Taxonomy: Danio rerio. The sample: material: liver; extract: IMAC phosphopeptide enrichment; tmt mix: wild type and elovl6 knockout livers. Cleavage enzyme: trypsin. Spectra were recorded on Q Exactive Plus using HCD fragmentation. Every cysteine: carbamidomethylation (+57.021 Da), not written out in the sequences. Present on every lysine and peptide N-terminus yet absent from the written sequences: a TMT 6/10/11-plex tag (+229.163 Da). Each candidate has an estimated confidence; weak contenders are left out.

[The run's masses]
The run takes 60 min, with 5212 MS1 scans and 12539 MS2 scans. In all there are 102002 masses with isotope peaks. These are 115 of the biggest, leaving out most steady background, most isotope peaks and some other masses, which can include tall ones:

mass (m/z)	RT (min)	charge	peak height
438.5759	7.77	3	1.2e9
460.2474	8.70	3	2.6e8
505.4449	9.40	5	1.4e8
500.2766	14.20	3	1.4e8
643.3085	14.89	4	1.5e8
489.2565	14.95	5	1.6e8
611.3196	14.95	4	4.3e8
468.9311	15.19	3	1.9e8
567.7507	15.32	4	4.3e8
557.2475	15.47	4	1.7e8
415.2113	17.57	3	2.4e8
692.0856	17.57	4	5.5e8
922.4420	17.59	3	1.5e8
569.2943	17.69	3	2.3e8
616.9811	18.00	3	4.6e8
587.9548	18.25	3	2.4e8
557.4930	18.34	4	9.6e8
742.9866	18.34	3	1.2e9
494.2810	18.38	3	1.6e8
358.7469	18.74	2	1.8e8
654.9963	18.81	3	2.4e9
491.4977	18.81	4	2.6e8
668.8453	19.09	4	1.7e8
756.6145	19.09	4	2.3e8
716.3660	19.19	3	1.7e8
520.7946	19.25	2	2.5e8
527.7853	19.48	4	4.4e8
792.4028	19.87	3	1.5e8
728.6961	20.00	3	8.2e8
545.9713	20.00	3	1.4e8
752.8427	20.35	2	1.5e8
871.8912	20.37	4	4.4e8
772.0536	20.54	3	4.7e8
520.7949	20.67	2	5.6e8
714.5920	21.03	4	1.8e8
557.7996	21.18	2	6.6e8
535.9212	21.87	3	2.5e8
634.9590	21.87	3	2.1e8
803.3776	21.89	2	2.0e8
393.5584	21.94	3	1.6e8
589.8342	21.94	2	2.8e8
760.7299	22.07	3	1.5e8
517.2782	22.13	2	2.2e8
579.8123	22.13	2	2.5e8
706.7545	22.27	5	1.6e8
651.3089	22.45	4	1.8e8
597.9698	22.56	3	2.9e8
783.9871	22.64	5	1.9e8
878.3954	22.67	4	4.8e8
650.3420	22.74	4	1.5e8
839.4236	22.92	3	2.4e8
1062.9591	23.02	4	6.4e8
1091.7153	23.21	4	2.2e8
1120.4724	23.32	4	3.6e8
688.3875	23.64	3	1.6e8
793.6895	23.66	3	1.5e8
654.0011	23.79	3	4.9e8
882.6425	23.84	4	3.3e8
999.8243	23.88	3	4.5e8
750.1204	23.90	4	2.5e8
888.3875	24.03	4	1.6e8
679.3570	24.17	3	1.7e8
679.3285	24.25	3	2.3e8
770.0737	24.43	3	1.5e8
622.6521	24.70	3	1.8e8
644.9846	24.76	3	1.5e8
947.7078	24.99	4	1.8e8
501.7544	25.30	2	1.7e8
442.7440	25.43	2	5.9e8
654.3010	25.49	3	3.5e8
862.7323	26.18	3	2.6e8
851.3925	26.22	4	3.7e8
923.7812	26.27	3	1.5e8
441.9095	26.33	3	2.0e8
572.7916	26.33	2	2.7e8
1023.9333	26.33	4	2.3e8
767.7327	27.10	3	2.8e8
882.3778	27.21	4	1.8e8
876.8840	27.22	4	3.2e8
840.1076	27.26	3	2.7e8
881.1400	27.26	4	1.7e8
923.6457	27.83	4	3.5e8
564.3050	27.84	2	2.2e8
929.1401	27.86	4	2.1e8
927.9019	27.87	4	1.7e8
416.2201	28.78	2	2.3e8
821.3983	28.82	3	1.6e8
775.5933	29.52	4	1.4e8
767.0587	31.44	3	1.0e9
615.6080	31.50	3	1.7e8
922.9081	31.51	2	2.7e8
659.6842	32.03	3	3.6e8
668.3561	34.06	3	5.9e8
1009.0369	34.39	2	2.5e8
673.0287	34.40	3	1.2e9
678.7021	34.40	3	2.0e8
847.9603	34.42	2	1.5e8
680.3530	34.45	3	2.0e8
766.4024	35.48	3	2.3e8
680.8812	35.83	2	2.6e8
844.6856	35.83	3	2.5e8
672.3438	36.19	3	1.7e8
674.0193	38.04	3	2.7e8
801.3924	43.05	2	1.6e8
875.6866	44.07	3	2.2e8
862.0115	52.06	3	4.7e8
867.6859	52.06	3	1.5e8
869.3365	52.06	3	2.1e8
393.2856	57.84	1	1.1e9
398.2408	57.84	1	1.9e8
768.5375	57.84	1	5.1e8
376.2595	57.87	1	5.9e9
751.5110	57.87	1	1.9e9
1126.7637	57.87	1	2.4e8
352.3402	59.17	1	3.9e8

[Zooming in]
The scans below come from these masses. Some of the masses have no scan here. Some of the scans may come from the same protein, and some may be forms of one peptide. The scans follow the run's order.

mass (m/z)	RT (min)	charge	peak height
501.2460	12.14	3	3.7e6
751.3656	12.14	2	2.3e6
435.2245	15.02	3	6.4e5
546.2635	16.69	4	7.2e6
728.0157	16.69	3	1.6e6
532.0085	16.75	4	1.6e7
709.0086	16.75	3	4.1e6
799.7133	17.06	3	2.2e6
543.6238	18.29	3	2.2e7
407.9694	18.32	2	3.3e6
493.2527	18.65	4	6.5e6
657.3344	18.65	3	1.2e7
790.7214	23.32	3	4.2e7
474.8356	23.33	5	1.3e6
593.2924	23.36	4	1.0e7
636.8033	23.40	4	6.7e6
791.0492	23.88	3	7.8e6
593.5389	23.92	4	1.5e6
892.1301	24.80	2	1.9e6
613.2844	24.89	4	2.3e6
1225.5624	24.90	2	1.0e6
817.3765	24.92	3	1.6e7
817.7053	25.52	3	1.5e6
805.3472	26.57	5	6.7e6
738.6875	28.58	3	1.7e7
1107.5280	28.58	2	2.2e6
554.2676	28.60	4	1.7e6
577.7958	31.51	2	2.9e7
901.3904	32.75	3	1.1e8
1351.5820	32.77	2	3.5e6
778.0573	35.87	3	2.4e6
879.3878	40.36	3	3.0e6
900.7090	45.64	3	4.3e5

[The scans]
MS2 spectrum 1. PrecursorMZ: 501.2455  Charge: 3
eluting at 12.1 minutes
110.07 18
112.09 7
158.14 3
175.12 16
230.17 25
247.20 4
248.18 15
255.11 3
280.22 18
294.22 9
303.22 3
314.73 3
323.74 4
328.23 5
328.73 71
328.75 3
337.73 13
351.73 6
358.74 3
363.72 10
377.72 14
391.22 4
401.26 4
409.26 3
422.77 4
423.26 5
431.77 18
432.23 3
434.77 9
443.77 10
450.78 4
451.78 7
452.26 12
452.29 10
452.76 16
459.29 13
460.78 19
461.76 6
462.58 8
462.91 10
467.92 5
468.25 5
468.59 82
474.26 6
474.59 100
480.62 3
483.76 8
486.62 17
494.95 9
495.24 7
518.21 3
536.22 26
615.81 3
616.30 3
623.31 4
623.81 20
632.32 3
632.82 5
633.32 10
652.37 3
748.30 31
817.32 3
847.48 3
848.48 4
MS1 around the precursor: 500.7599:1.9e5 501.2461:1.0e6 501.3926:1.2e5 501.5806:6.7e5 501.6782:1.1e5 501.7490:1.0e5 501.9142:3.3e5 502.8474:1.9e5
Peptide candidates:
1. KS[+79.9663]PDSCNR (highly likely)
From: MLLT1 super elongation complex subunit b isoform X1 (mllt1b, A0A8M2BIJ1)
Fragment assignments: precursor-H3PO4^3 468.59, b2-H3PO4^2 328.73, y6 748.30, y4 536.22, intact tag 230.17, y1 175.12, b2^2 377.72, b1^2 294.22, b4-H3PO4^2 434.77, b4^2 483.76, immonium R-NH3 112.09, precursor-H2O^3 495.24, y7-H3PO4 817.32, y4-H2O 518.21

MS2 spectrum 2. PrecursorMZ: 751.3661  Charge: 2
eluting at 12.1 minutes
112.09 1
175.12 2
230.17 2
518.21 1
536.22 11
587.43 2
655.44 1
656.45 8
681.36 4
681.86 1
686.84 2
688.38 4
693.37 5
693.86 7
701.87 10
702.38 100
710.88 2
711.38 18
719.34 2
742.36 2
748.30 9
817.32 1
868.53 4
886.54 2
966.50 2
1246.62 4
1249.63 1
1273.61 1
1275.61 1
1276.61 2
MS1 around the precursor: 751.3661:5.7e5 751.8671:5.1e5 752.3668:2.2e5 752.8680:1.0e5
The same neutral mass as scan 1, at another charge and at about the same time. Recurring here: that scan's y1, y4 and y6.
Peptide candidates:
1. KS[+79.9663]PDSCNR (almost certain)
From: MLLT1 super elongation complex subunit b isoform X1 (mllt1b, A0A8M2BIJ1)
Fragment assignments: precursor-H3PO4^2 702.38, y4 536.22, y6 748.30, b2-H3PO4 656.45, b4-H3PO4 868.53, precursor-H2O^2 742.36, b4 966.50, b1 587.43, y1 175.12, intact tag 230.17, immonium R-NH3 112.09, y4-H2O 518.21, y7-H3PO4 817.32

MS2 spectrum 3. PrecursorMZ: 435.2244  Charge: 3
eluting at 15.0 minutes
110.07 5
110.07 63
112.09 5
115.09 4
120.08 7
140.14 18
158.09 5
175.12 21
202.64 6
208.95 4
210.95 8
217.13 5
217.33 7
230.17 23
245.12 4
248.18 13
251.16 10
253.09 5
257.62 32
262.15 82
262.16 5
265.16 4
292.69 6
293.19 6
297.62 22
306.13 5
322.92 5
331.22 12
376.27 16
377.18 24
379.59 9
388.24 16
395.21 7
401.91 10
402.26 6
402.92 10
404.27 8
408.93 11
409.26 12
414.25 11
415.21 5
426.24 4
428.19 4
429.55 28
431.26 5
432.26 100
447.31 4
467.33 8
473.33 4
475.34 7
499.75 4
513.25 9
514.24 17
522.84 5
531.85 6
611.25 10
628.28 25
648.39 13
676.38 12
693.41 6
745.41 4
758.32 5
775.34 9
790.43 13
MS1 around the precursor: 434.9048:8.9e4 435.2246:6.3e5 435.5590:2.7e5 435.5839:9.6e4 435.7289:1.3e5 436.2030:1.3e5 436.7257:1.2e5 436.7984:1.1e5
Peptide candidates:
1. TTPFNHDSR (almost certain)
From: MLLT1 super elongation complex subunit b isoform X1 (mllt1b, A0A8M2BIJ1)
Fragment assignments: b2 432.26, y2 262.15, immonium H 110.07, y4^2 257.62, precursor-NH3^3 429.55, y5 628.28, y3 377.18, intact tag 230.17, y1 175.12, y4 514.24, a4 648.39, b5 790.43, b4 676.38, b1 331.22, b2-H2O 414.25, y5-NH3 611.25, y6 775.34, b7-NH3^2 513.25, a2 404.27, immonium F 120.08, immonium R-NH3 112.09, y1-NH3 158.09, y6-NH3 758.32, internal HD 253.09, y5-NH3^2 306.13, y2-NH3 245.12, y7-NH3^2 428.19

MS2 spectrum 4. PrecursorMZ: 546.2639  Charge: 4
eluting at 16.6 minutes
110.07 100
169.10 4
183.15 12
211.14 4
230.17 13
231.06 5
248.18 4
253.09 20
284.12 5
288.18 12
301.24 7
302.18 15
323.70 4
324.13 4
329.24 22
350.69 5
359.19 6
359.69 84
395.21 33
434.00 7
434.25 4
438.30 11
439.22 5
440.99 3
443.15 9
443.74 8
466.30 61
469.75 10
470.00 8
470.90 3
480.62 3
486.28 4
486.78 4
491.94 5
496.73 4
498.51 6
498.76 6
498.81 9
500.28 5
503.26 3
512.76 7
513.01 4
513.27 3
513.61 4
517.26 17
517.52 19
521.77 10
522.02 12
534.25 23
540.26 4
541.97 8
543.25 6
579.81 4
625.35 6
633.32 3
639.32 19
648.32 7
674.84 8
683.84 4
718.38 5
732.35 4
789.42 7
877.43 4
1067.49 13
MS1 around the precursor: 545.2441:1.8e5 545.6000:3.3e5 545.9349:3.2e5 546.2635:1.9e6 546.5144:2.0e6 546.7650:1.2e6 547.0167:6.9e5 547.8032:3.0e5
Peptide candidates:
1. VHHDAPLSS[+79.9663]KEHDDG (about even)
2. VHHDAPLS[+79.9663]SKEHDDG (about even)
The doubt is over which residue is modified.
From: Calumenin-A (calua, Q6IQP3)
Fragment assignments for the first candidate: immonium H 110.07, b4^2 359.69, b2 466.30, b5^2 395.21, b1 329.24, internal HD 253.09, b3^2 302.18, intact tag 230.17, internal PL-CO 183.15, precursor-H3PO4^4 iso1 522.02, a2 438.30, precursor-H3PO4^4 521.77, y4 443.15, b6^2 443.74, y10-H3PO4^2 648.32, a1 301.24, b5 789.42, y8-H3PO4^2 543.25, internal DD 231.06, b4-H2O^2 350.69, internal DAP 284.12, b4 718.38, b7^2 500.28, internal HDA 324.13, y11-H3PO4^2 683.84, internal PL 211.14, internal AP 169.10

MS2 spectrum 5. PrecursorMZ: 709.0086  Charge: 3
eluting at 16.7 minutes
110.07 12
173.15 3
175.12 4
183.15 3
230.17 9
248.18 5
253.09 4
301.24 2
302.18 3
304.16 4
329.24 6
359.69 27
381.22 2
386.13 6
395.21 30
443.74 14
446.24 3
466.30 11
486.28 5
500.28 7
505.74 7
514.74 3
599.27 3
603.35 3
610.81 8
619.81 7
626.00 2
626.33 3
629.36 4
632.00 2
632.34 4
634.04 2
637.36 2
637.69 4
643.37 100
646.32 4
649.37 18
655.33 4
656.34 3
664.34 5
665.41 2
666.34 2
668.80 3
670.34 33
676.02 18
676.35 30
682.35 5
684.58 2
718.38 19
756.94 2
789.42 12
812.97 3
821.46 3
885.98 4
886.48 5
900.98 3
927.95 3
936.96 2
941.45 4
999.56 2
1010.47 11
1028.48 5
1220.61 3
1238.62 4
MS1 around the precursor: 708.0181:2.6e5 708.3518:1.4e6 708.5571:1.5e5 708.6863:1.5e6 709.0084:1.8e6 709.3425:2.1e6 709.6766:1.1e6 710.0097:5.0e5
Peptide candidates:
1. VHHDAPLSS[+79.9663]KEHDD (highly likely)
2. VHHDAPLS[+79.9663]SKEHDD (less likely)
The doubt is over which residue is modified.
From: Calumenin-A (calua, Q6IQP3)
Fragment assignments for the first candidate: precursor-H3PO4^3 676.35, b5^2 395.21, b4^2 359.69, b4 718.38, b6^2 443.74, immonium H 110.07, b5 789.42, b2 466.30, intact tag 230.17, b7^2 500.28, y9-H3PO4^2 619.81, b1 329.24, y3 386.13, y7-H3PO4 1028.48, y6-H3PO4 941.45, y10-H3PO4^2 655.33, internal HD 253.09, y9-H3PO4 1238.62, y7-H3PO4^2 514.74, y9^2 668.80, b3 603.35, b11-H3PO4^2 821.46, b3^2 302.18, b7 999.56, a1 301.24, b10-H3PO4^2 756.94

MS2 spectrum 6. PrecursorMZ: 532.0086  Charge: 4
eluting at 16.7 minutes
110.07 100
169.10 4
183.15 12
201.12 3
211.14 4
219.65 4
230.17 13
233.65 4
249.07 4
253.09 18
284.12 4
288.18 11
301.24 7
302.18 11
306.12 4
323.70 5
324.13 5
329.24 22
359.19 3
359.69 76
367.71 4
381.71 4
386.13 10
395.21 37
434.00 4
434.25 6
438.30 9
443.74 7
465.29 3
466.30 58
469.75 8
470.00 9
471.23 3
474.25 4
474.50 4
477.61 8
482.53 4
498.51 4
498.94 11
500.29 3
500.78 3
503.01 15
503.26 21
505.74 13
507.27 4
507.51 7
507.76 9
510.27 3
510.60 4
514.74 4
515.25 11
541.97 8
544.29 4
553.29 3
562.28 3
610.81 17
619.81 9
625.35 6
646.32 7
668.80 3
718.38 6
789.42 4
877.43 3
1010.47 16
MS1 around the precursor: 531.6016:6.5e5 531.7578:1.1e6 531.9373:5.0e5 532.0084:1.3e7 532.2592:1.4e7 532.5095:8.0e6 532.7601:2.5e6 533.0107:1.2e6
Same neutral mass as scan 5, at another charge and at about the same time. Shared peaks include scan 5's b3^2, b4, b4^2, b5, b5^2, b6^2, y3 and y9^2.
Peptide candidates:
1. VHHDAPLSS[+79.9663]KEHDD (highly likely)
2. VHHDAPLS[+79.9663]SKEHDD (less likely)
The doubt is over which residue is modified.
From: Calumenin-A (calua, Q6IQP3)
Fragment assignments for the first candidate: immonium H 110.07, b4^2 359.69, b2 466.30, b5^2 395.21, b1 329.24, internal HD 253.09, intact tag 230.17, internal PL-CO 183.15, b3^2 302.18, y3 386.13, precursor-H3PO4^4 iso1 507.76, a2 438.30, y9-H3PO4^2 619.81, b6^2 443.74, precursor-H3PO4^4 507.51, a1 301.24, b4 718.38, internal HDA 324.13, internal PL 211.14, internal DAP 284.12, y2 249.07, internal AP 169.10, y7-H3PO4^2 514.74, b5 789.42, b2^2 233.65, internal LS 201.12, y6-H3PO4^2 471.23, y9^2 668.80

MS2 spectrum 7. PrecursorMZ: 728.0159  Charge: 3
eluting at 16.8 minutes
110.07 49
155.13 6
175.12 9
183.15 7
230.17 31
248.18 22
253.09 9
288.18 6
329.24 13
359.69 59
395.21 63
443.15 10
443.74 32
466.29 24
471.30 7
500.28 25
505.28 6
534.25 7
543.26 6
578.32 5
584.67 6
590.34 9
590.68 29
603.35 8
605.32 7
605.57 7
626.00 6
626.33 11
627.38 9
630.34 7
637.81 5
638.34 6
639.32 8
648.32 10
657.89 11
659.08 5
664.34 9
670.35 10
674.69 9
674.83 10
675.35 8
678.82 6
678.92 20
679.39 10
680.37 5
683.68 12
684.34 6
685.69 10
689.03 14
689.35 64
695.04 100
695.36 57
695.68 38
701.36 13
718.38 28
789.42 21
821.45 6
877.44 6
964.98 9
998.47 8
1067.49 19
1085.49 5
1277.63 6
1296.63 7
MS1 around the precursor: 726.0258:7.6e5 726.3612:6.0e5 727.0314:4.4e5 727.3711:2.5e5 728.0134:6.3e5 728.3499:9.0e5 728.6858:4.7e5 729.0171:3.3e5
Compared with scan 6, the neutral mass is about 57.02 Da heavier. Shared peaks include that scan's b1, b2, b4, b4^2, b5, b5^2 and b6^2. Moved by the same mass: that scan's y3 to 443.15 (y4 here).
Peptide candidates:
1. VHHDAPLSS[+79.9663]KEHDDG (highly likely)
2. VHHDAPLS[+79.9663]SKEHDDG (less likely)
The doubt is over which residue is modified.
From: Calumenin-A (calua, Q6IQP3)
Fragment assignments for the first candidate: b5^2 395.21, b4^2 359.69, precursor-H3PO4^3 695.36, immonium H 110.07, b6^2 443.74, intact tag 230.17, b4 718.38, b7^2 500.28, b2 466.29, b5 789.42, b1 329.24, y4 443.15, y10-H3PO4^2 648.32, internal HD 253.09, y7-H3PO4 998.47, b3 603.35, y8-H3PO4^2 543.26, b11-H3PO4^2 821.45, y8-H3PO4 1085.49

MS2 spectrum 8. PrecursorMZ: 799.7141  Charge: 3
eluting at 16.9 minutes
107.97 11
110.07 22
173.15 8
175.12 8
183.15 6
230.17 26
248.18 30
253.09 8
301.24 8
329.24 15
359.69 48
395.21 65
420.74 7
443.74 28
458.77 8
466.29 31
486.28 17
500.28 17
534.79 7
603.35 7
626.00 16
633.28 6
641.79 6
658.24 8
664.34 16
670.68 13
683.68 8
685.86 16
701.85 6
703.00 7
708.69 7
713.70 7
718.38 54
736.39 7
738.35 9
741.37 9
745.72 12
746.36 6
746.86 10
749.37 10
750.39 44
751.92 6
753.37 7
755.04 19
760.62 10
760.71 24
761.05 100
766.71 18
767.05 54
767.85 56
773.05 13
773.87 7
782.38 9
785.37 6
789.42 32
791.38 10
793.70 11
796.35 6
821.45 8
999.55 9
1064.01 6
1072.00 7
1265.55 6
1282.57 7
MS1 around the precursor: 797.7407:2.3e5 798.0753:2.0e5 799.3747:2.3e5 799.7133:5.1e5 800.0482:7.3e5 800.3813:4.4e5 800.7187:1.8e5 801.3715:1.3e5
Relative to scan 7, this peptide measures about 215.09 Da heavier. Shared peaks include that scan's b2, b3, b4, b4^2, b5, b5^2, b6^2 and b7^2. Moved by the same mass: scan 7's y4 to 658.24 (y6 here).
Peptide candidates:
1. VHHDAPLS[+79.9663]SKEHDDGTN (more likely than not)
2. VHHDAPLSS[+79.9663]KEHDDGTN (less likely)
The doubt is over which residue is modified.
From: Calumenin-A (calua, Q6IQP3)
Fragment assignments for the first candidate: b5^2 395.21, precursor-H3PO4^3 767.05, b4 718.38, b4^2 359.69, b5 789.42, b2 466.29, b6^2 443.74, intact tag 230.17, immonium H 110.07, b7^2 500.28, b1 329.24, precursor-H2O^3 793.70, y13-H3PO4^2 791.38, b7 999.55, b11-H3PO4^2 821.45, a1 301.24, internal HD 253.09, y6 658.24, b3 603.35, b8-H3PO4^2 534.79

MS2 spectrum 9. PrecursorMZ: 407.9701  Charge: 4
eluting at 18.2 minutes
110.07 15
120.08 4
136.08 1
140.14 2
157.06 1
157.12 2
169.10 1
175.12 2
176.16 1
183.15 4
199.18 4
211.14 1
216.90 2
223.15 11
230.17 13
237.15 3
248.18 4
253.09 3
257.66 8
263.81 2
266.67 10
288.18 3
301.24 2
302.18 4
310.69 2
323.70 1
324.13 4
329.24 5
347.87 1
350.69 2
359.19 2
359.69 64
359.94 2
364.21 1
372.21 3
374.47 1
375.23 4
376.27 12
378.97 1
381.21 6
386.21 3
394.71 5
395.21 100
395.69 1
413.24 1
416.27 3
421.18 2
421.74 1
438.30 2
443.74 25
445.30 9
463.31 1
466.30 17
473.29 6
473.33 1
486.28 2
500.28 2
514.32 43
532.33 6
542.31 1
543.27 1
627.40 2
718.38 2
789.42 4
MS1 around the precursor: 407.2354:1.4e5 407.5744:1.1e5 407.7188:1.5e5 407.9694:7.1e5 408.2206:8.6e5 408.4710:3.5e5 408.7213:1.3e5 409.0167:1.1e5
Relative to scan 5, this peptide measures about 496.15 Da lighter. Recurring here: that scan's b2, b3^2, b4, b4^2, b5, b5^2, b6^2 and b7^2.
Peptide candidates:
1. VHHDAPLSS[+79.9663]K (highly likely)
2. VHHDAPLS[+79.9663]SK (less likely)
The doubt is over which residue is modified.
From: Calumenin-A (calua, Q6IQP3)
Fragment assignments for the first candidate: b5^2 395.21, b4^2 359.69, b6^2 443.74, b2 466.30, immonium H 110.07, intact tag 230.17, y1 376.27, y2-H3PO4^2 223.15, y3-H3PO4^2 266.67, y2-H3PO4 445.30, y3-H3PO4 532.33, b1 329.24, internal PL-CO 183.15, b3^2 302.18, b5 789.42, internal HDA 324.13, internal HD 253.09, b5-H2O^2 386.21, internal HDAP 421.18, b4 718.38, a1 301.24, a2 438.30, b7^2 500.28, b4-H2O^2 350.69, b5^3 263.81, y2 543.27, internal AP 169.10, internal PL 211.14

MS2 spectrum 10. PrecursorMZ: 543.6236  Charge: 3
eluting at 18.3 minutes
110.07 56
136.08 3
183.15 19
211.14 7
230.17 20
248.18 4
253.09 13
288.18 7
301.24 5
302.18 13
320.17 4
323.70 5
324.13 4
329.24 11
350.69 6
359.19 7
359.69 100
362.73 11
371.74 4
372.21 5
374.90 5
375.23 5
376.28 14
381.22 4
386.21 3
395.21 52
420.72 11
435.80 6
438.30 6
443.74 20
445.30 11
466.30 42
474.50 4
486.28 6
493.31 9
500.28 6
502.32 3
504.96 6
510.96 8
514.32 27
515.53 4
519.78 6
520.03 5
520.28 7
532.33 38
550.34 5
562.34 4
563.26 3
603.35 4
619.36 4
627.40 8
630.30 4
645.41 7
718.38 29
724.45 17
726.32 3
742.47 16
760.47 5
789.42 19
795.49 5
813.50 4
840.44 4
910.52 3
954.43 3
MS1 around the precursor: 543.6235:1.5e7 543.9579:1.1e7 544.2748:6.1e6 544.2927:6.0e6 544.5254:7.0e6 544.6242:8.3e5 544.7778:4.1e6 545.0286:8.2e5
The same neutral mass as scan 9, at another charge and at about the same time. Shared peaks include that scan's b3^2, b4, b4^2, b5, b5^2, b6^2, b7^2 and y1.
Peptide candidates:
1. VHHDAPLSS[+79.9663]K (highly likely)
2. VHHDAPLS[+79.9663]SK (less likely)
The doubt is over which residue is modified.
From: Calumenin-A (calua, Q6IQP3)
Fragment assignments for the first candidate: b4^2 359.69, immonium H 110.07, b5^2 395.21, b2 466.30, y3-H3PO4 532.33, b4 718.38, intact tag 230.17, b6^2 443.74, b5 789.42, internal PL-CO 183.15, y5-H3PO4 742.47, y1 376.28, internal HD 253.09, b3^2 302.18, b1 329.24, y5^2 420.72, y2-H3PO4 445.30, precursor-H3PO4^3 510.96, internal PL 211.14, y4-H3PO4 645.41, a2 438.30, b7^2 500.28, b4-H2O^2 350.69, a1 301.24, y5-H3PO4^2 371.74, internal HDA 324.13, y6-H3PO4 813.50, y3 630.30, y5 840.44, b3 603.35, b5-H2O^2 386.21

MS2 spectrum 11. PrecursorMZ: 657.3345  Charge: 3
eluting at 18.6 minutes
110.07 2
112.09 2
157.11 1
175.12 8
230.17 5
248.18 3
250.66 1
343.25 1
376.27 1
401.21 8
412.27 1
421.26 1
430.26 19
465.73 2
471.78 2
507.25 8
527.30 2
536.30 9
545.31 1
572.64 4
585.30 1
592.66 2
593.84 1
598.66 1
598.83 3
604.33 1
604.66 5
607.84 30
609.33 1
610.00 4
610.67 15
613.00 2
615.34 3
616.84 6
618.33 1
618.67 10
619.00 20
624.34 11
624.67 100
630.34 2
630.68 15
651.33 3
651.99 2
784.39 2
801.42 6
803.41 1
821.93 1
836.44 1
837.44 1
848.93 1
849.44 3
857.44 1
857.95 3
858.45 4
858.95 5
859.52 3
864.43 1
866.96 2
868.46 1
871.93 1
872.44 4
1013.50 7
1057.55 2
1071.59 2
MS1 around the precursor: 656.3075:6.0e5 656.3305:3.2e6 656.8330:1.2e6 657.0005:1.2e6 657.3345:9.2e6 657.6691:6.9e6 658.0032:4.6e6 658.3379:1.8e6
Peptide candidates:
1. NRWDET[+79.9663]PKTER (almost certain)
From: Splicing factor 3B subunit 1 (sf3b1, F1QQZ1)
Fragment assignments: precursor-H3PO4^3 624.67, y5^2 430.26, y7-H3PO4^2 536.30, b6-H3PO4^2 507.25, b4^2 401.21, y1 175.12, b6-H3PO4 1013.50, b4 801.42, intact tag 230.17, y5 859.52, precursor-H2O^3 651.33, y6-H3PO4^2 471.78, immonium R-NH3 112.09, y7-H3PO4 1071.59, b4-NH3 784.39, b5^2 465.73, y5-H2O^2 421.26, b2^2 250.66, y1-H2O 157.11

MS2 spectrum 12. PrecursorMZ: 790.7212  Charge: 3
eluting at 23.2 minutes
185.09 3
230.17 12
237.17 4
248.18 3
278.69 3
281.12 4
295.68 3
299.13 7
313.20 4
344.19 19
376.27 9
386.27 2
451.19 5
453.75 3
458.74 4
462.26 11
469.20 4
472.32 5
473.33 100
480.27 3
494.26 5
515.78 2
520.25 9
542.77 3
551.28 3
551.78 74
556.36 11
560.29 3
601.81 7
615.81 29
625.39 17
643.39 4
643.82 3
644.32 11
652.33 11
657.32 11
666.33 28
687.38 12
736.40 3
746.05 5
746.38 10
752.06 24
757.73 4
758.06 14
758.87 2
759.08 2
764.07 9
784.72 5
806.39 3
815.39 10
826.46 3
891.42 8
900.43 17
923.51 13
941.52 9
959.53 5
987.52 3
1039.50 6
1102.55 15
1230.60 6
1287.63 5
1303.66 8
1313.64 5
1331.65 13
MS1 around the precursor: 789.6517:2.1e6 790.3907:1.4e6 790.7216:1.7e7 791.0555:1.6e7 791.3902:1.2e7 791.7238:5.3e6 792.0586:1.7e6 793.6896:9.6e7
Peptide candidates:
1. RWDQTADQTPSNST[+79.9663]PK (highly likely)
From: Splicing factor 3B subunit 1 (sf3b1, F1QQZ1)
Fragment assignments: y2 473.33, b7^2 551.78, b8^2 615.81, b9^2 666.33, b3^2 344.19, b14-H3PO4^2 900.43, b7 1102.55, precursor-H3PO4^3 758.06, b9 1331.65, intact tag 230.17, b3 687.38, b9-H2O^2 657.32, y3-H3PO4 556.36, b12^2 815.39, y7-H3PO4 941.52, y7^2 520.25, y1 376.27, a9 1303.66, internal PSN 299.13, b8 1230.60, y7 1039.50, b6^2 494.26, precursor-H2O^3 784.72, b9-H2O 1313.64, internal PSN-H2O 281.12, y4-H3PO4 643.39, b5^2 458.74, y2^2 237.17, internal PS 185.09, b12-H2O^2 806.39, b7-H2O^2 542.77, b6 987.52, y3-H3PO4^2 278.69, b1 386.27

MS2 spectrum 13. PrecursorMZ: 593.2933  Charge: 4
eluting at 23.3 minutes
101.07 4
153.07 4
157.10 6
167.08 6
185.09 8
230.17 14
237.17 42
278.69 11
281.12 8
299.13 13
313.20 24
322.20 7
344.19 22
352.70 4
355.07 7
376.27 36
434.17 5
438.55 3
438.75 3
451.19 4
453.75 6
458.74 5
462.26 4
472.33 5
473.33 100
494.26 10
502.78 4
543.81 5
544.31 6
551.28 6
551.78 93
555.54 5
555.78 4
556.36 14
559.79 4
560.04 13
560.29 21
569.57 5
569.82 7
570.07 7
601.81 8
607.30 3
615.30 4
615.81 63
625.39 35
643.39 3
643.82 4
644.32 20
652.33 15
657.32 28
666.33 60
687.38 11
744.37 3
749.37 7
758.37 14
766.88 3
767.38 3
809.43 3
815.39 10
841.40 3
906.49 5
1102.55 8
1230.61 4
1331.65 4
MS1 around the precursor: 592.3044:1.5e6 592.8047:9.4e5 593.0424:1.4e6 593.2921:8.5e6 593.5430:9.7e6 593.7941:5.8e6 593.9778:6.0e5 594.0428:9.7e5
Same neutral mass as scan 12, in a different charge state and at about the same time. Shared peaks include scan 12's b8, b8^2, b9, b9^2, b12^2, y1, y2 and y2^2.
Peptide candidates:
1. RWDQTADQTPSNST[+79.9663]PK (almost certain)
From: Splicing factor 3B subunit 1 (sf3b1, F1QQZ1)
Fragment assignments: y2 473.33, b7^2 551.78, b8^2 615.81, b9^2 666.33, y2^2 237.17, y1 376.27, b9-H2O^2 657.32, b3^2 344.19, intact tag 230.17, y3-H3PO4 556.36, b11^2 758.37, internal PSN 299.13, y3-H3PO4^2 278.69, b3 687.38, b12^2 815.39, b6^2 494.26, b7 1102.55, internal PSN-H2O 281.12, internal PS 185.09, b11-H2O^2 749.37, y4-H3PO4^2 322.20, internal PS-H2O 167.08, internal PS-CO 157.10, b5^2 458.74, b8 1230.61, b9 1331.65, immonium Q 101.07, y4-H3PO4 643.39, b8-NH3^2 607.30

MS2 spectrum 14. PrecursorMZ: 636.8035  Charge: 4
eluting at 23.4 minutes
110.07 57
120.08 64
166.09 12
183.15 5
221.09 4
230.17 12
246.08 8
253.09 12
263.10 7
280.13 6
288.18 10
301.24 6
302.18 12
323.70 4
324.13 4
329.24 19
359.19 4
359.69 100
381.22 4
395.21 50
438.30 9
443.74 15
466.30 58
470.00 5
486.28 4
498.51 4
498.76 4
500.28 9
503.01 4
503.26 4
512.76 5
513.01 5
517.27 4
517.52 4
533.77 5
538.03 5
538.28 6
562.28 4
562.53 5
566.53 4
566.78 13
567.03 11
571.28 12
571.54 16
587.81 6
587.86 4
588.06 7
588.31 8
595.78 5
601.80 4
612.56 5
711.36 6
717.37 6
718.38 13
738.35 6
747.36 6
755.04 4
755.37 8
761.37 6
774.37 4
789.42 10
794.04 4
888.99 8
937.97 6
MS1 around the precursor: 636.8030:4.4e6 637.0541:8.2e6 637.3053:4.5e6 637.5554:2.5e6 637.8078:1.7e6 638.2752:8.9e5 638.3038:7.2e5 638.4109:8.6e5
Peptide candidates:
1. VHHDAPLSS[+79.9663]KEHDDGTNF (less likely)
2. VHHDAPLS[+79.9663]SKEHDDGTNF (less likely)
3. VHHDAPLSSKEHDDGT[+79.9663]NF (less likely)
The doubt is over which residue is modified.
From: Calumenin-A (calua, Q6IQP3)
Fragment assignments for the first candidate: b4^2 359.69, immonium F 120.08, b2 466.30, immonium H 110.07, b5^2 395.21, b1 329.24, b6^2 443.74, b4 718.38, y1 166.09, internal HD 253.09, intact tag 230.17, b3^2 302.18, b5 789.42, b7^2 500.28, a2 438.30, y2-NH3 263.10, a1 301.24, y2 280.13, internal HDA 324.13

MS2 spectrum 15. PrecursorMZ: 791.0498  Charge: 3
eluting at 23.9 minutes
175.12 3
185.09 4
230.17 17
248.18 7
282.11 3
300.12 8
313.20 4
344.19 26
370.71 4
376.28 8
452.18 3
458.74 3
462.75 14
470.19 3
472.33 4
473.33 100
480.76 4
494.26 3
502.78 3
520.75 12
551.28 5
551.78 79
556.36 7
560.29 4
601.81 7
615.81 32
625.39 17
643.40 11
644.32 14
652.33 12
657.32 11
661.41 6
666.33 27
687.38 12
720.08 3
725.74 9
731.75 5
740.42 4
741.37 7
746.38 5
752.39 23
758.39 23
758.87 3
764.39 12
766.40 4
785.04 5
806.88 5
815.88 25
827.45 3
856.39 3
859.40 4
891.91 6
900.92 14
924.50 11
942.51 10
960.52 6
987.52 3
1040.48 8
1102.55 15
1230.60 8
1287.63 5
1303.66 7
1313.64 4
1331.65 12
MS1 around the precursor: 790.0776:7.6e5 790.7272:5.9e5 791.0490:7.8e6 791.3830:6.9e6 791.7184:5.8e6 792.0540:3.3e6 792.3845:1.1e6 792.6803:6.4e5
Compared with scan 13, this peptide measures about 0.98 Da heavier. The peaks in common include scan 13's b7, b7^2, b8, b8^2, b9, b9^2, y1 and y2. Shifted by that mass, divided by the ion's charge: that scan's b12^2 to 815.88.
Peptide candidates:
1. RWDQTADQTPSN[+0.9840]S[+79.9663]TPK (highly likely)
From: Splicing factor 3B subunit 1 (sf3b1, F1QQZ1)
Fragment assignments: y2 473.33, b7^2 551.78, b8^2 615.81, b9^2 666.33, b3^2 344.19, b12^2 815.88, precursor-H3PO4^3 758.39, intact tag 230.17, b7 1102.55, b14-H3PO4^2 900.92, b3 687.38, y7^2 520.75, b9 1331.65, b9-H2O^2 657.32, y4-H3PO4 643.40, y7-H3PO4 942.51, y1 376.28, b8 1230.60, internal PSN[+0.9840] 300.12, y7 1040.48, y3-H2O 556.36, a9 1303.66, y4 741.37, precursor-H2O^3 785.04, b12-H2O^2 806.88, b9-H2O 1313.64, internal PS 185.09, b6^2 494.26, b5^2 458.74, y5 856.39, b6 987.52, internal PSN[+0.9840]-H2O 282.11

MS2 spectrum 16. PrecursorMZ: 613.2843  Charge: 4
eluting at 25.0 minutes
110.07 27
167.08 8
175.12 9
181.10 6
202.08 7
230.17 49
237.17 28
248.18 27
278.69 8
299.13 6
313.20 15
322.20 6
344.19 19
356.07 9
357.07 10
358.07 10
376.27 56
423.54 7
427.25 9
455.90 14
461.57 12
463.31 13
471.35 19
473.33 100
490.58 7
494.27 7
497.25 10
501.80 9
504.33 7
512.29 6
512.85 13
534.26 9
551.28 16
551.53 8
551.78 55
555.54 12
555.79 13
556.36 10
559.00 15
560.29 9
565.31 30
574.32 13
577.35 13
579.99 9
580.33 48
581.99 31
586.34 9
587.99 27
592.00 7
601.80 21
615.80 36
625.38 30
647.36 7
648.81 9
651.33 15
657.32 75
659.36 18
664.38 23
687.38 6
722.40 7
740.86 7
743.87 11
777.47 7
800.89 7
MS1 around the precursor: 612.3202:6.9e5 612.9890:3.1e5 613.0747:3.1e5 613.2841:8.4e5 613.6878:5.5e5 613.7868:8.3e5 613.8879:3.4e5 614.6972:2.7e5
Against scan 13, this peptide measures about 79.96 Da heavier. The peaks in common include that scan's b3, b3^2, b6^2, b7^2, b8^2, y1, y2 and y2^2.
Peptide candidates:
1. RWDQTADQT[+79.9663]PSNST[+79.9663]PK (highly likely)
From: Splicing factor 3B subunit 1 (sf3b1, F1QQZ1)
Fragment assignments: y2 473.33, b9-H3PO4^2 657.32, y1 376.27, b7^2 551.78, intact tag 230.17, b8^2 615.80, y2^2 237.17, b3^2 344.19, y3-H3PO4 556.36, y3-H3PO4^2 278.69, b6^2 494.27, b3 687.38, internal PSN 299.13, y4-H3PO4^2 322.20

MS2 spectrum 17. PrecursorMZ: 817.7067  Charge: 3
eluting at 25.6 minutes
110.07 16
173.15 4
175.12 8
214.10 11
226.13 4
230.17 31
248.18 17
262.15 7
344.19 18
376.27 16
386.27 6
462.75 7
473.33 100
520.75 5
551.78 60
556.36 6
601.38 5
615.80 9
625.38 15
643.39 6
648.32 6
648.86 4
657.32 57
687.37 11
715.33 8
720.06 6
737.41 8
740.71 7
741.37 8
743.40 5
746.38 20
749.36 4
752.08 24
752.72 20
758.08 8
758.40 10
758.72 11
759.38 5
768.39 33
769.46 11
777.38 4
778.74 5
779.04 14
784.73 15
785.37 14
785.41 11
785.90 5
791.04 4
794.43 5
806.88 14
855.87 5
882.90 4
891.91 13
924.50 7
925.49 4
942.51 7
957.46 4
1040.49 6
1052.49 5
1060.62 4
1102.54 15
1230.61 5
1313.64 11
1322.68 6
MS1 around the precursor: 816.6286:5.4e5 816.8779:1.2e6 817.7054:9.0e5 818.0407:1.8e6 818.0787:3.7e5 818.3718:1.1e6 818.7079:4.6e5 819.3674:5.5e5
Peptide candidates:
1. RWDQTADQT[+79.9663]PSNST[+79.9663]PK as its M+1 isotope (more likely than not)
2. RWDQTADQT[+79.9663]PSNS[+79.9663]TPK as its M+1 isotope (less likely)
The doubt is over which residue is modified.
From: Splicing factor 3B subunit 1 (sf3b1, F1QQZ1)
Fragment assignments for the first candidate: y2 473.33, b7^2 551.78, b9-H3PO4^2 657.32, intact tag 230.17, b3^2 344.19, y1 376.27, b7 1102.54, b3 687.37, b9-H3PO4 1313.64, b8^2 615.80, y4 741.37, y4-H3PO4 643.39, b1 386.27, y3-H3PO4 556.36, b8 1230.61, b11-H3PO4^2 749.36

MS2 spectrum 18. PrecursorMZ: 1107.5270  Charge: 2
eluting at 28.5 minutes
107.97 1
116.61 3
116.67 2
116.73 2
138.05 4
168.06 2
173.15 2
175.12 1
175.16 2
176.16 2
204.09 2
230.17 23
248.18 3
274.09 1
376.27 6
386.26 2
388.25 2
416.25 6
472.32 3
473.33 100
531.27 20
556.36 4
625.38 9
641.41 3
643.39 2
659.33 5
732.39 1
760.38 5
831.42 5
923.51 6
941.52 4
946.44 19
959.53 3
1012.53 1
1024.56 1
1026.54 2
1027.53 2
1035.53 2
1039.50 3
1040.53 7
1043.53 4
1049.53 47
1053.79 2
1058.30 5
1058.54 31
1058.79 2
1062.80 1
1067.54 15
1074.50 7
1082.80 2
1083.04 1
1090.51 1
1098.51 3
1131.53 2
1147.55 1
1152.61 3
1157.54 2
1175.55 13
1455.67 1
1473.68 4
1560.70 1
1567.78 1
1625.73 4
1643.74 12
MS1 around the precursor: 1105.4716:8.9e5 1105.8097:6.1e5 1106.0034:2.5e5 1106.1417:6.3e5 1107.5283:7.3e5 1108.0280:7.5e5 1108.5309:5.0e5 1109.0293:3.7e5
Relative to scan 12, this peptide measures about 156.10 Da lighter. The peaks in common include scan 12's y1, y2 and y7. Moved by the same mass: scan 12's b3 to 531.27 (b2 here), b6 to 831.42 (b5 here), b7 to 946.44 (b6 here), b8 to 1074.50 (b7 here), b9 to 1175.55 (b8 here).
Peptide candidates:
1. WDQTADQTPSNST[+79.9663]PK (almost certain)
From: Splicing factor 3B subunit 1 (sf3b1, F1QQZ1)
Fragment assignments: y2 473.33, precursor-H3PO4^2 1058.54, intact tag 230.17, b2 531.27, b6 946.44, b8 1175.55, b13-H3PO4 1643.74, b7 1074.50, y1 376.27, b1 416.25, b4 760.38, b5 831.42, b3 659.33, y3-H3PO4 556.36, y7-H3PO4 941.52, b11 1473.68, precursor-H2O^2 1098.51, y7 1039.50, b8-H2O 1157.54, y4-H3PO4 643.39, a1 388.25, a4 732.39, b12 1560.70, b11-H2O 1455.67, a8 1147.55

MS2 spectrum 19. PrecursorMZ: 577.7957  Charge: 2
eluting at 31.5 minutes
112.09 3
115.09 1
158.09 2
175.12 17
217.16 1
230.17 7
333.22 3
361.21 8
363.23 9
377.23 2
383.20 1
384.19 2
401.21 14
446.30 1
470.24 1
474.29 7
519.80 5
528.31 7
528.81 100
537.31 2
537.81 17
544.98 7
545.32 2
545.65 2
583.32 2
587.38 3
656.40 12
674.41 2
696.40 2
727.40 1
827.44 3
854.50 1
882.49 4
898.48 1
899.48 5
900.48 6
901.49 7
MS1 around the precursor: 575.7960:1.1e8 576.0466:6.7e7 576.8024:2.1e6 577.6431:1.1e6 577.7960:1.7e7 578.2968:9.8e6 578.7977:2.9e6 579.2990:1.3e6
Peptide candidates:
1. MIIS[+79.9663]PER (more likely than not)
From: Splicing factor 3B subunit 1 (sf3b1, F1QQZ1), if the peptide is right
Fragment assignments: precursor-H3PO4^2 528.81, y1 175.12, y3 401.21, b4-H3PO4 656.40, b1 361.21, intact tag 230.17, b2 474.29, b6-H3PO4 882.49, b3 587.38, a1 333.22, immonium R-NH3 112.09, y6-H3PO4 696.40, y1-NH3 158.09, y5-H3PO4 583.32, y3-NH3 384.19, y3-H2O 383.20, y4-H3PO4 470.24, a2 446.30

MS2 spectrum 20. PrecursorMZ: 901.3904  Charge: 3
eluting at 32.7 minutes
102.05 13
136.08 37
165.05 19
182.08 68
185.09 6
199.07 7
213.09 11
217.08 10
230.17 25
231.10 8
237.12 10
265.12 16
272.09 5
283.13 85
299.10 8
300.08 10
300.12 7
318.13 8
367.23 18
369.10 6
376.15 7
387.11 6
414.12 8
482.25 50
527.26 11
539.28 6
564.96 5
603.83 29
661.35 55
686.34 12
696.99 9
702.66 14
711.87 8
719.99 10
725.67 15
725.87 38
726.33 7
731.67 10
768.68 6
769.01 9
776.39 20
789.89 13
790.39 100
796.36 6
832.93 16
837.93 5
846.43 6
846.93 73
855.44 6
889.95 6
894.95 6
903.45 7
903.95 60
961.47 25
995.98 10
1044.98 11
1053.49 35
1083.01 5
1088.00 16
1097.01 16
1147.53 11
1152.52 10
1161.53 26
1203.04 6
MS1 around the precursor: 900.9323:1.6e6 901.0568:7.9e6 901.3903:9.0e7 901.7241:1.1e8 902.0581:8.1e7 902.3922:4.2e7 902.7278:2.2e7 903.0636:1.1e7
Peptide candidates:
1. HDGFYKDEELNDS[+79.9663]DSETY (almost certain)
From: Ankyrin repeat domain 28b (ankrd28b, E9QBZ2)
Fragment assignments: b9^2 790.39, y2 283.13, b10^2 846.93, y1 182.08, b11^2 903.95, b7^2 661.35, b2 482.25, b8^2 725.87, immonium Y 136.08, b14-H3PO4^2 1053.49, b6^2 603.83, b16-H3PO4^2 1161.53, b12^2 961.47, intact tag 230.17, b1 367.23, y2-H2O 265.12, b15-H3PO4^2 1097.01, immonium E 102.05, b4 686.34, internal ET-H2O 213.09, b13-H3PO4^2 995.98, internal SE 217.08, internal SET 318.13, internal ET 231.10, internal SE-H2O 199.07, internal SET-H2O 300.12, b11-H2O^2 894.95, b3 539.28, b10-H2O^2 837.93

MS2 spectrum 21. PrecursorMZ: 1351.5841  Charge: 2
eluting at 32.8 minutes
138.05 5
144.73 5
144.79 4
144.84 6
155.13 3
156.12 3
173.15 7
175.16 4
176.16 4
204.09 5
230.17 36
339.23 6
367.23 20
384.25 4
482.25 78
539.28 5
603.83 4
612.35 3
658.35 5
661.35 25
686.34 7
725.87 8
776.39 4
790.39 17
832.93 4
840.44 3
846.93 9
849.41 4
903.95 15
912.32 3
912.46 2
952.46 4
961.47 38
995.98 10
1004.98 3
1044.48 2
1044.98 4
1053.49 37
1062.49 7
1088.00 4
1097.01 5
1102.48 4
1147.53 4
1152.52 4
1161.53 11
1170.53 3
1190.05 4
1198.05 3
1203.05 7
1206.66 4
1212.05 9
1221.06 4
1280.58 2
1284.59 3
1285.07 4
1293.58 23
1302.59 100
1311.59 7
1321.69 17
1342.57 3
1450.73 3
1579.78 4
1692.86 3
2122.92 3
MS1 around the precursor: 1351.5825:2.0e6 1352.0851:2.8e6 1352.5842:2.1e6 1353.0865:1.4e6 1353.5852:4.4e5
The same neutral mass as scan 20, in a different charge state and at about the same time. Recurring here: that scan's b1, b2, b3, b4, b9^2, b10^2, b11^2 and b12^2.
Peptide candidates:
1. HDGFYKDEELNDS[+79.9663]DSETY (highly likely)
2. HDGFYKDEELNDSDS[+79.9663]ETY (less likely)
The doubt is over which residue is modified.
From: Ankyrin repeat domain 28b (ankrd28b, E9QBZ2)
Fragment assignments for the first candidate: precursor-H3PO4^2 1302.59, b2 482.25, b12^2 961.47, b14-H3PO4^2 1053.49, intact tag 230.17, b1 367.23, b9^2 790.39, b7 1321.69, b11^2 903.95, b16-H3PO4^2 1161.53, b13-H3PO4^2 995.98, b10^2 846.93, b17-H3PO4^2 1212.05, b4 686.34, a1 339.23, b15-H3PO4^2 1097.01, a4 658.35, b3 539.28, b5 849.41, b6 1206.66, b14^2 1102.48, b12-H2O^2 952.46, b9 1579.78, y16-H3PO4 2122.92, b8 1450.73, precursor-H2O^2 1342.57, y8-H3PO4 912.32, b10 1692.86

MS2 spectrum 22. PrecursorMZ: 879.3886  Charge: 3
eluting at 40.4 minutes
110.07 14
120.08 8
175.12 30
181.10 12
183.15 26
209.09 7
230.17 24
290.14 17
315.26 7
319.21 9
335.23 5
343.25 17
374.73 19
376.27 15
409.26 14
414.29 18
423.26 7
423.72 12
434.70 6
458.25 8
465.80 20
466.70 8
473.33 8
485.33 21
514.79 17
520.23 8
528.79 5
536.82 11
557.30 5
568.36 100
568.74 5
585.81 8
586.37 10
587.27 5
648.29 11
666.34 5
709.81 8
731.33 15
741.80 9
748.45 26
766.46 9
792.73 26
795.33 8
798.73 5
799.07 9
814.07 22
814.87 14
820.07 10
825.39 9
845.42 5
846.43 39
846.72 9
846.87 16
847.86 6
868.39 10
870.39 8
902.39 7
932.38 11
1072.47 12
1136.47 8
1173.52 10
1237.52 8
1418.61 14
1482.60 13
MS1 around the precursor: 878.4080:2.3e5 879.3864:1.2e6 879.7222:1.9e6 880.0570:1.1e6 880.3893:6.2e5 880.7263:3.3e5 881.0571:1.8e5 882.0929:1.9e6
Peptide candidates:
1. LAAT[+79.9663]PT[+79.9663]PIGGMTGFHM[+15.9949]QTEDR (almost certain)
From: Splicing factor 3B subunit 1 (sf3b1, F1QQZ1)
Fragment assignments: b4-H3PO4 568.36, b6-H3PO4 846.43, y1 175.12, intact tag 230.17, b3 485.33, b2 414.29, y2 290.14, b1 343.25, y15^2 846.87, y6-CH4SO 731.33, y13-CH4SO 1418.61, immonium H 110.07, y15-CH4SO^2 814.87, y13 1482.60, y9-CH4SO 1072.47, y7 932.38, y5 648.29, y7-CH4SO 868.39, y10-CH4SO 1173.52, precursor-H3PO4^3 846.72, y13^2 741.80, immonium F 120.08, y4 520.23, y7^2 466.70, y6 795.33, y10 1237.52, y9 1136.47, y13-CH4SO^2 709.81, a1 315.26, y7-CH4SO^2 434.70, b4 666.34, y9^2 568.74

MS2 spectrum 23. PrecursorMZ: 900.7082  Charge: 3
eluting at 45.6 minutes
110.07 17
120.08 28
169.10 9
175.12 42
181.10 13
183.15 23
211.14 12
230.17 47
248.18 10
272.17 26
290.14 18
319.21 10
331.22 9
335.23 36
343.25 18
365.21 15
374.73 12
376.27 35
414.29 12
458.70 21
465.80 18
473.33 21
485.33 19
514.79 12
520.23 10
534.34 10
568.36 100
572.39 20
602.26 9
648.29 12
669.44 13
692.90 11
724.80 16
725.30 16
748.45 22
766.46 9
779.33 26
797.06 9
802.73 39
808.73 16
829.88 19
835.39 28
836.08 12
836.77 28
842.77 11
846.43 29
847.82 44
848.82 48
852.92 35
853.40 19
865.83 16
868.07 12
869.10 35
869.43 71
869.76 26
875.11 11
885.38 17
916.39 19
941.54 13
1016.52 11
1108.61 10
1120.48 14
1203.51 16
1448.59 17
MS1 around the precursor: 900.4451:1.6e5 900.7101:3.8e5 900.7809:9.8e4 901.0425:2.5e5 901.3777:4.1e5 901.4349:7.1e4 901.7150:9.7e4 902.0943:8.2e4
Against scan 22, the neutral mass is about 63.96 Da heavier. The peaks in common include that scan's b1, b2, b3, y1, y2, y4 and y5.
Peptide candidates:
1. LAAT[+79.9663]PT[+79.9663]PIGGMT[+79.9663]GFHMQTEDR (almost certain)
From: Splicing factor 3B subunit 1 (sf3b1, F1QQZ1)
Fragment assignments: b4-H3PO4 568.36, intact tag 230.17, y1 175.12, b6-H3PO4 846.43, immonium F 120.08, y6 779.33, y7^2 458.70, b3 485.33, y15-H3PO4^2 829.88, y7 916.39, b1 343.25, y2 290.14, y13-H3PO4 1448.59, immonium H 110.07, y10-H3PO4 1203.51, y13-H3PO4^2 iso1 725.30, y13-H3PO4^2 724.80, y9 1120.48, b2 414.29, y5 648.29, y4 520.23, y10-H3PO4^2 602.26

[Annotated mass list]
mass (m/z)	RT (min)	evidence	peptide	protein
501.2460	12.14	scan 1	KS[+79.9663]PDSCNR	mllt1b
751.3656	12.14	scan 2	KS[+79.9663]PDSCNR	mllt1b
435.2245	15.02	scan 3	TTPFNHDSR	mllt1b
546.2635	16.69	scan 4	VHHDAPLSS[+79.9663]KEHDDG (site uncertain)	calua
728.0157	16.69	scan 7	VHHDAPLSS[+79.9663]KEHDDG (site uncertain)	calua
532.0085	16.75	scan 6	VHHDAPLSS[+79.9663]KEHDD (site uncertain)	calua
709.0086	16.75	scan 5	VHHDAPLSS[+79.9663]KEHDD (site uncertain)	calua
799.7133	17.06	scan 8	VHHDAPLS[+79.9663]SKEHDDGTN (site uncertain)	calua
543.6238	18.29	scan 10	VHHDAPLSS[+79.9663]K (site uncertain)	calua
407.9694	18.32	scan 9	VHHDAPLSS[+79.9663]K (site uncertain)	calua
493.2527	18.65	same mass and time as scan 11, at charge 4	NRWDET[+79.9663]PKTER	sf3b1
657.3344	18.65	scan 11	NRWDET[+79.9663]PKTER	sf3b1
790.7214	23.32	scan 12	RWDQTADQTPSNST[+79.9663]PK	sf3b1
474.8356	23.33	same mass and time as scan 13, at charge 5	RWDQTADQTPSNST[+79.9663]PK	sf3b1
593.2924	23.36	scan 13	RWDQTADQTPSNST[+79.9663]PK	sf3b1
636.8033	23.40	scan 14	VHHDAPLSS[+79.9663]KEHDDGTNF (site uncertain)	calua
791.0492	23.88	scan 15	RWDQTADQTPSN[+0.9840]S[+79.9663]TPK	sf3b1
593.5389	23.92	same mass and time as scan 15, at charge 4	RWDQTADQTPSN[+0.9840]S[+79.9663]TPK	sf3b1
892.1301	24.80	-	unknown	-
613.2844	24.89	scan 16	RWDQTADQT[+79.9663]PSNST[+79.9663]PK	sf3b1
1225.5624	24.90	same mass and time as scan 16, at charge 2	RWDQTADQT[+79.9663]PSNST[+79.9663]PK	sf3b1
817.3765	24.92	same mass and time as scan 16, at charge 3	RWDQTADQT[+79.9663]PSNST[+79.9663]PK	sf3b1
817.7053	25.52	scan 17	RWDQTADQT[+79.9663]PSNST[+79.9663]PK as its M+1 isotope (site uncertain)	sf3b1
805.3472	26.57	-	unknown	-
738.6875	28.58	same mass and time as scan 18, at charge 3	WDQTADQTPSNST[+79.9663]PK	sf3b1
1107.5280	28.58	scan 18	WDQTADQTPSNST[+79.9663]PK	sf3b1
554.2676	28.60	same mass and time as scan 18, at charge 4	WDQTADQTPSNST[+79.9663]PK	sf3b1
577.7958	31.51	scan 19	MIIS[+79.9663]PER (uncertain)	sf3b1, if the peptide is right
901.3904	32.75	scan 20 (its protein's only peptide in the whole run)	HDGFYKDEELNDS[+79.9663]DSETY	ankrd28b (rests on one peptide)
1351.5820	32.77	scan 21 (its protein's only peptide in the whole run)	HDGFYKDEELNDS[+79.9663]DSETY (site uncertain)	ankrd28b (rests on one peptide)
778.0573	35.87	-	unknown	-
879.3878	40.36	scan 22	LAAT[+79.9663]PT[+79.9663]PIGGMTGFHM[+15.9949]QTEDR	sf3b1
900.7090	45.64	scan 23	LAAT[+79.9663]PT[+79.9663]PIGGMT[+79.9663]GFHMQTEDR	sf3b1

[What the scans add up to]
- Scans 1, 2 and 3: 2 peptides of MLLT1 super elongation complex subunit b isoform X1 (mllt1b, A0A8M2BIJ1). These scans cover residues 441-449 and 487-494 of its 573 residues.
- Scans 4, 5, 6, 7, 8, 9, 10 and 14: 5 peptides of Calumenin-A (calua, Q6IQP3). These scans cover residues 28-45 of its 315 residues.
- Scans 11, 12, 13, 15, 16, 17, 18, 22 and 23: 4 peptides of Splicing factor 3B subunit 1 (sf3b1, F1QQZ1). These scans cover residues 201-216, 302-312 and 442-462 of its 1315 residues. Scan 19 may belong here too.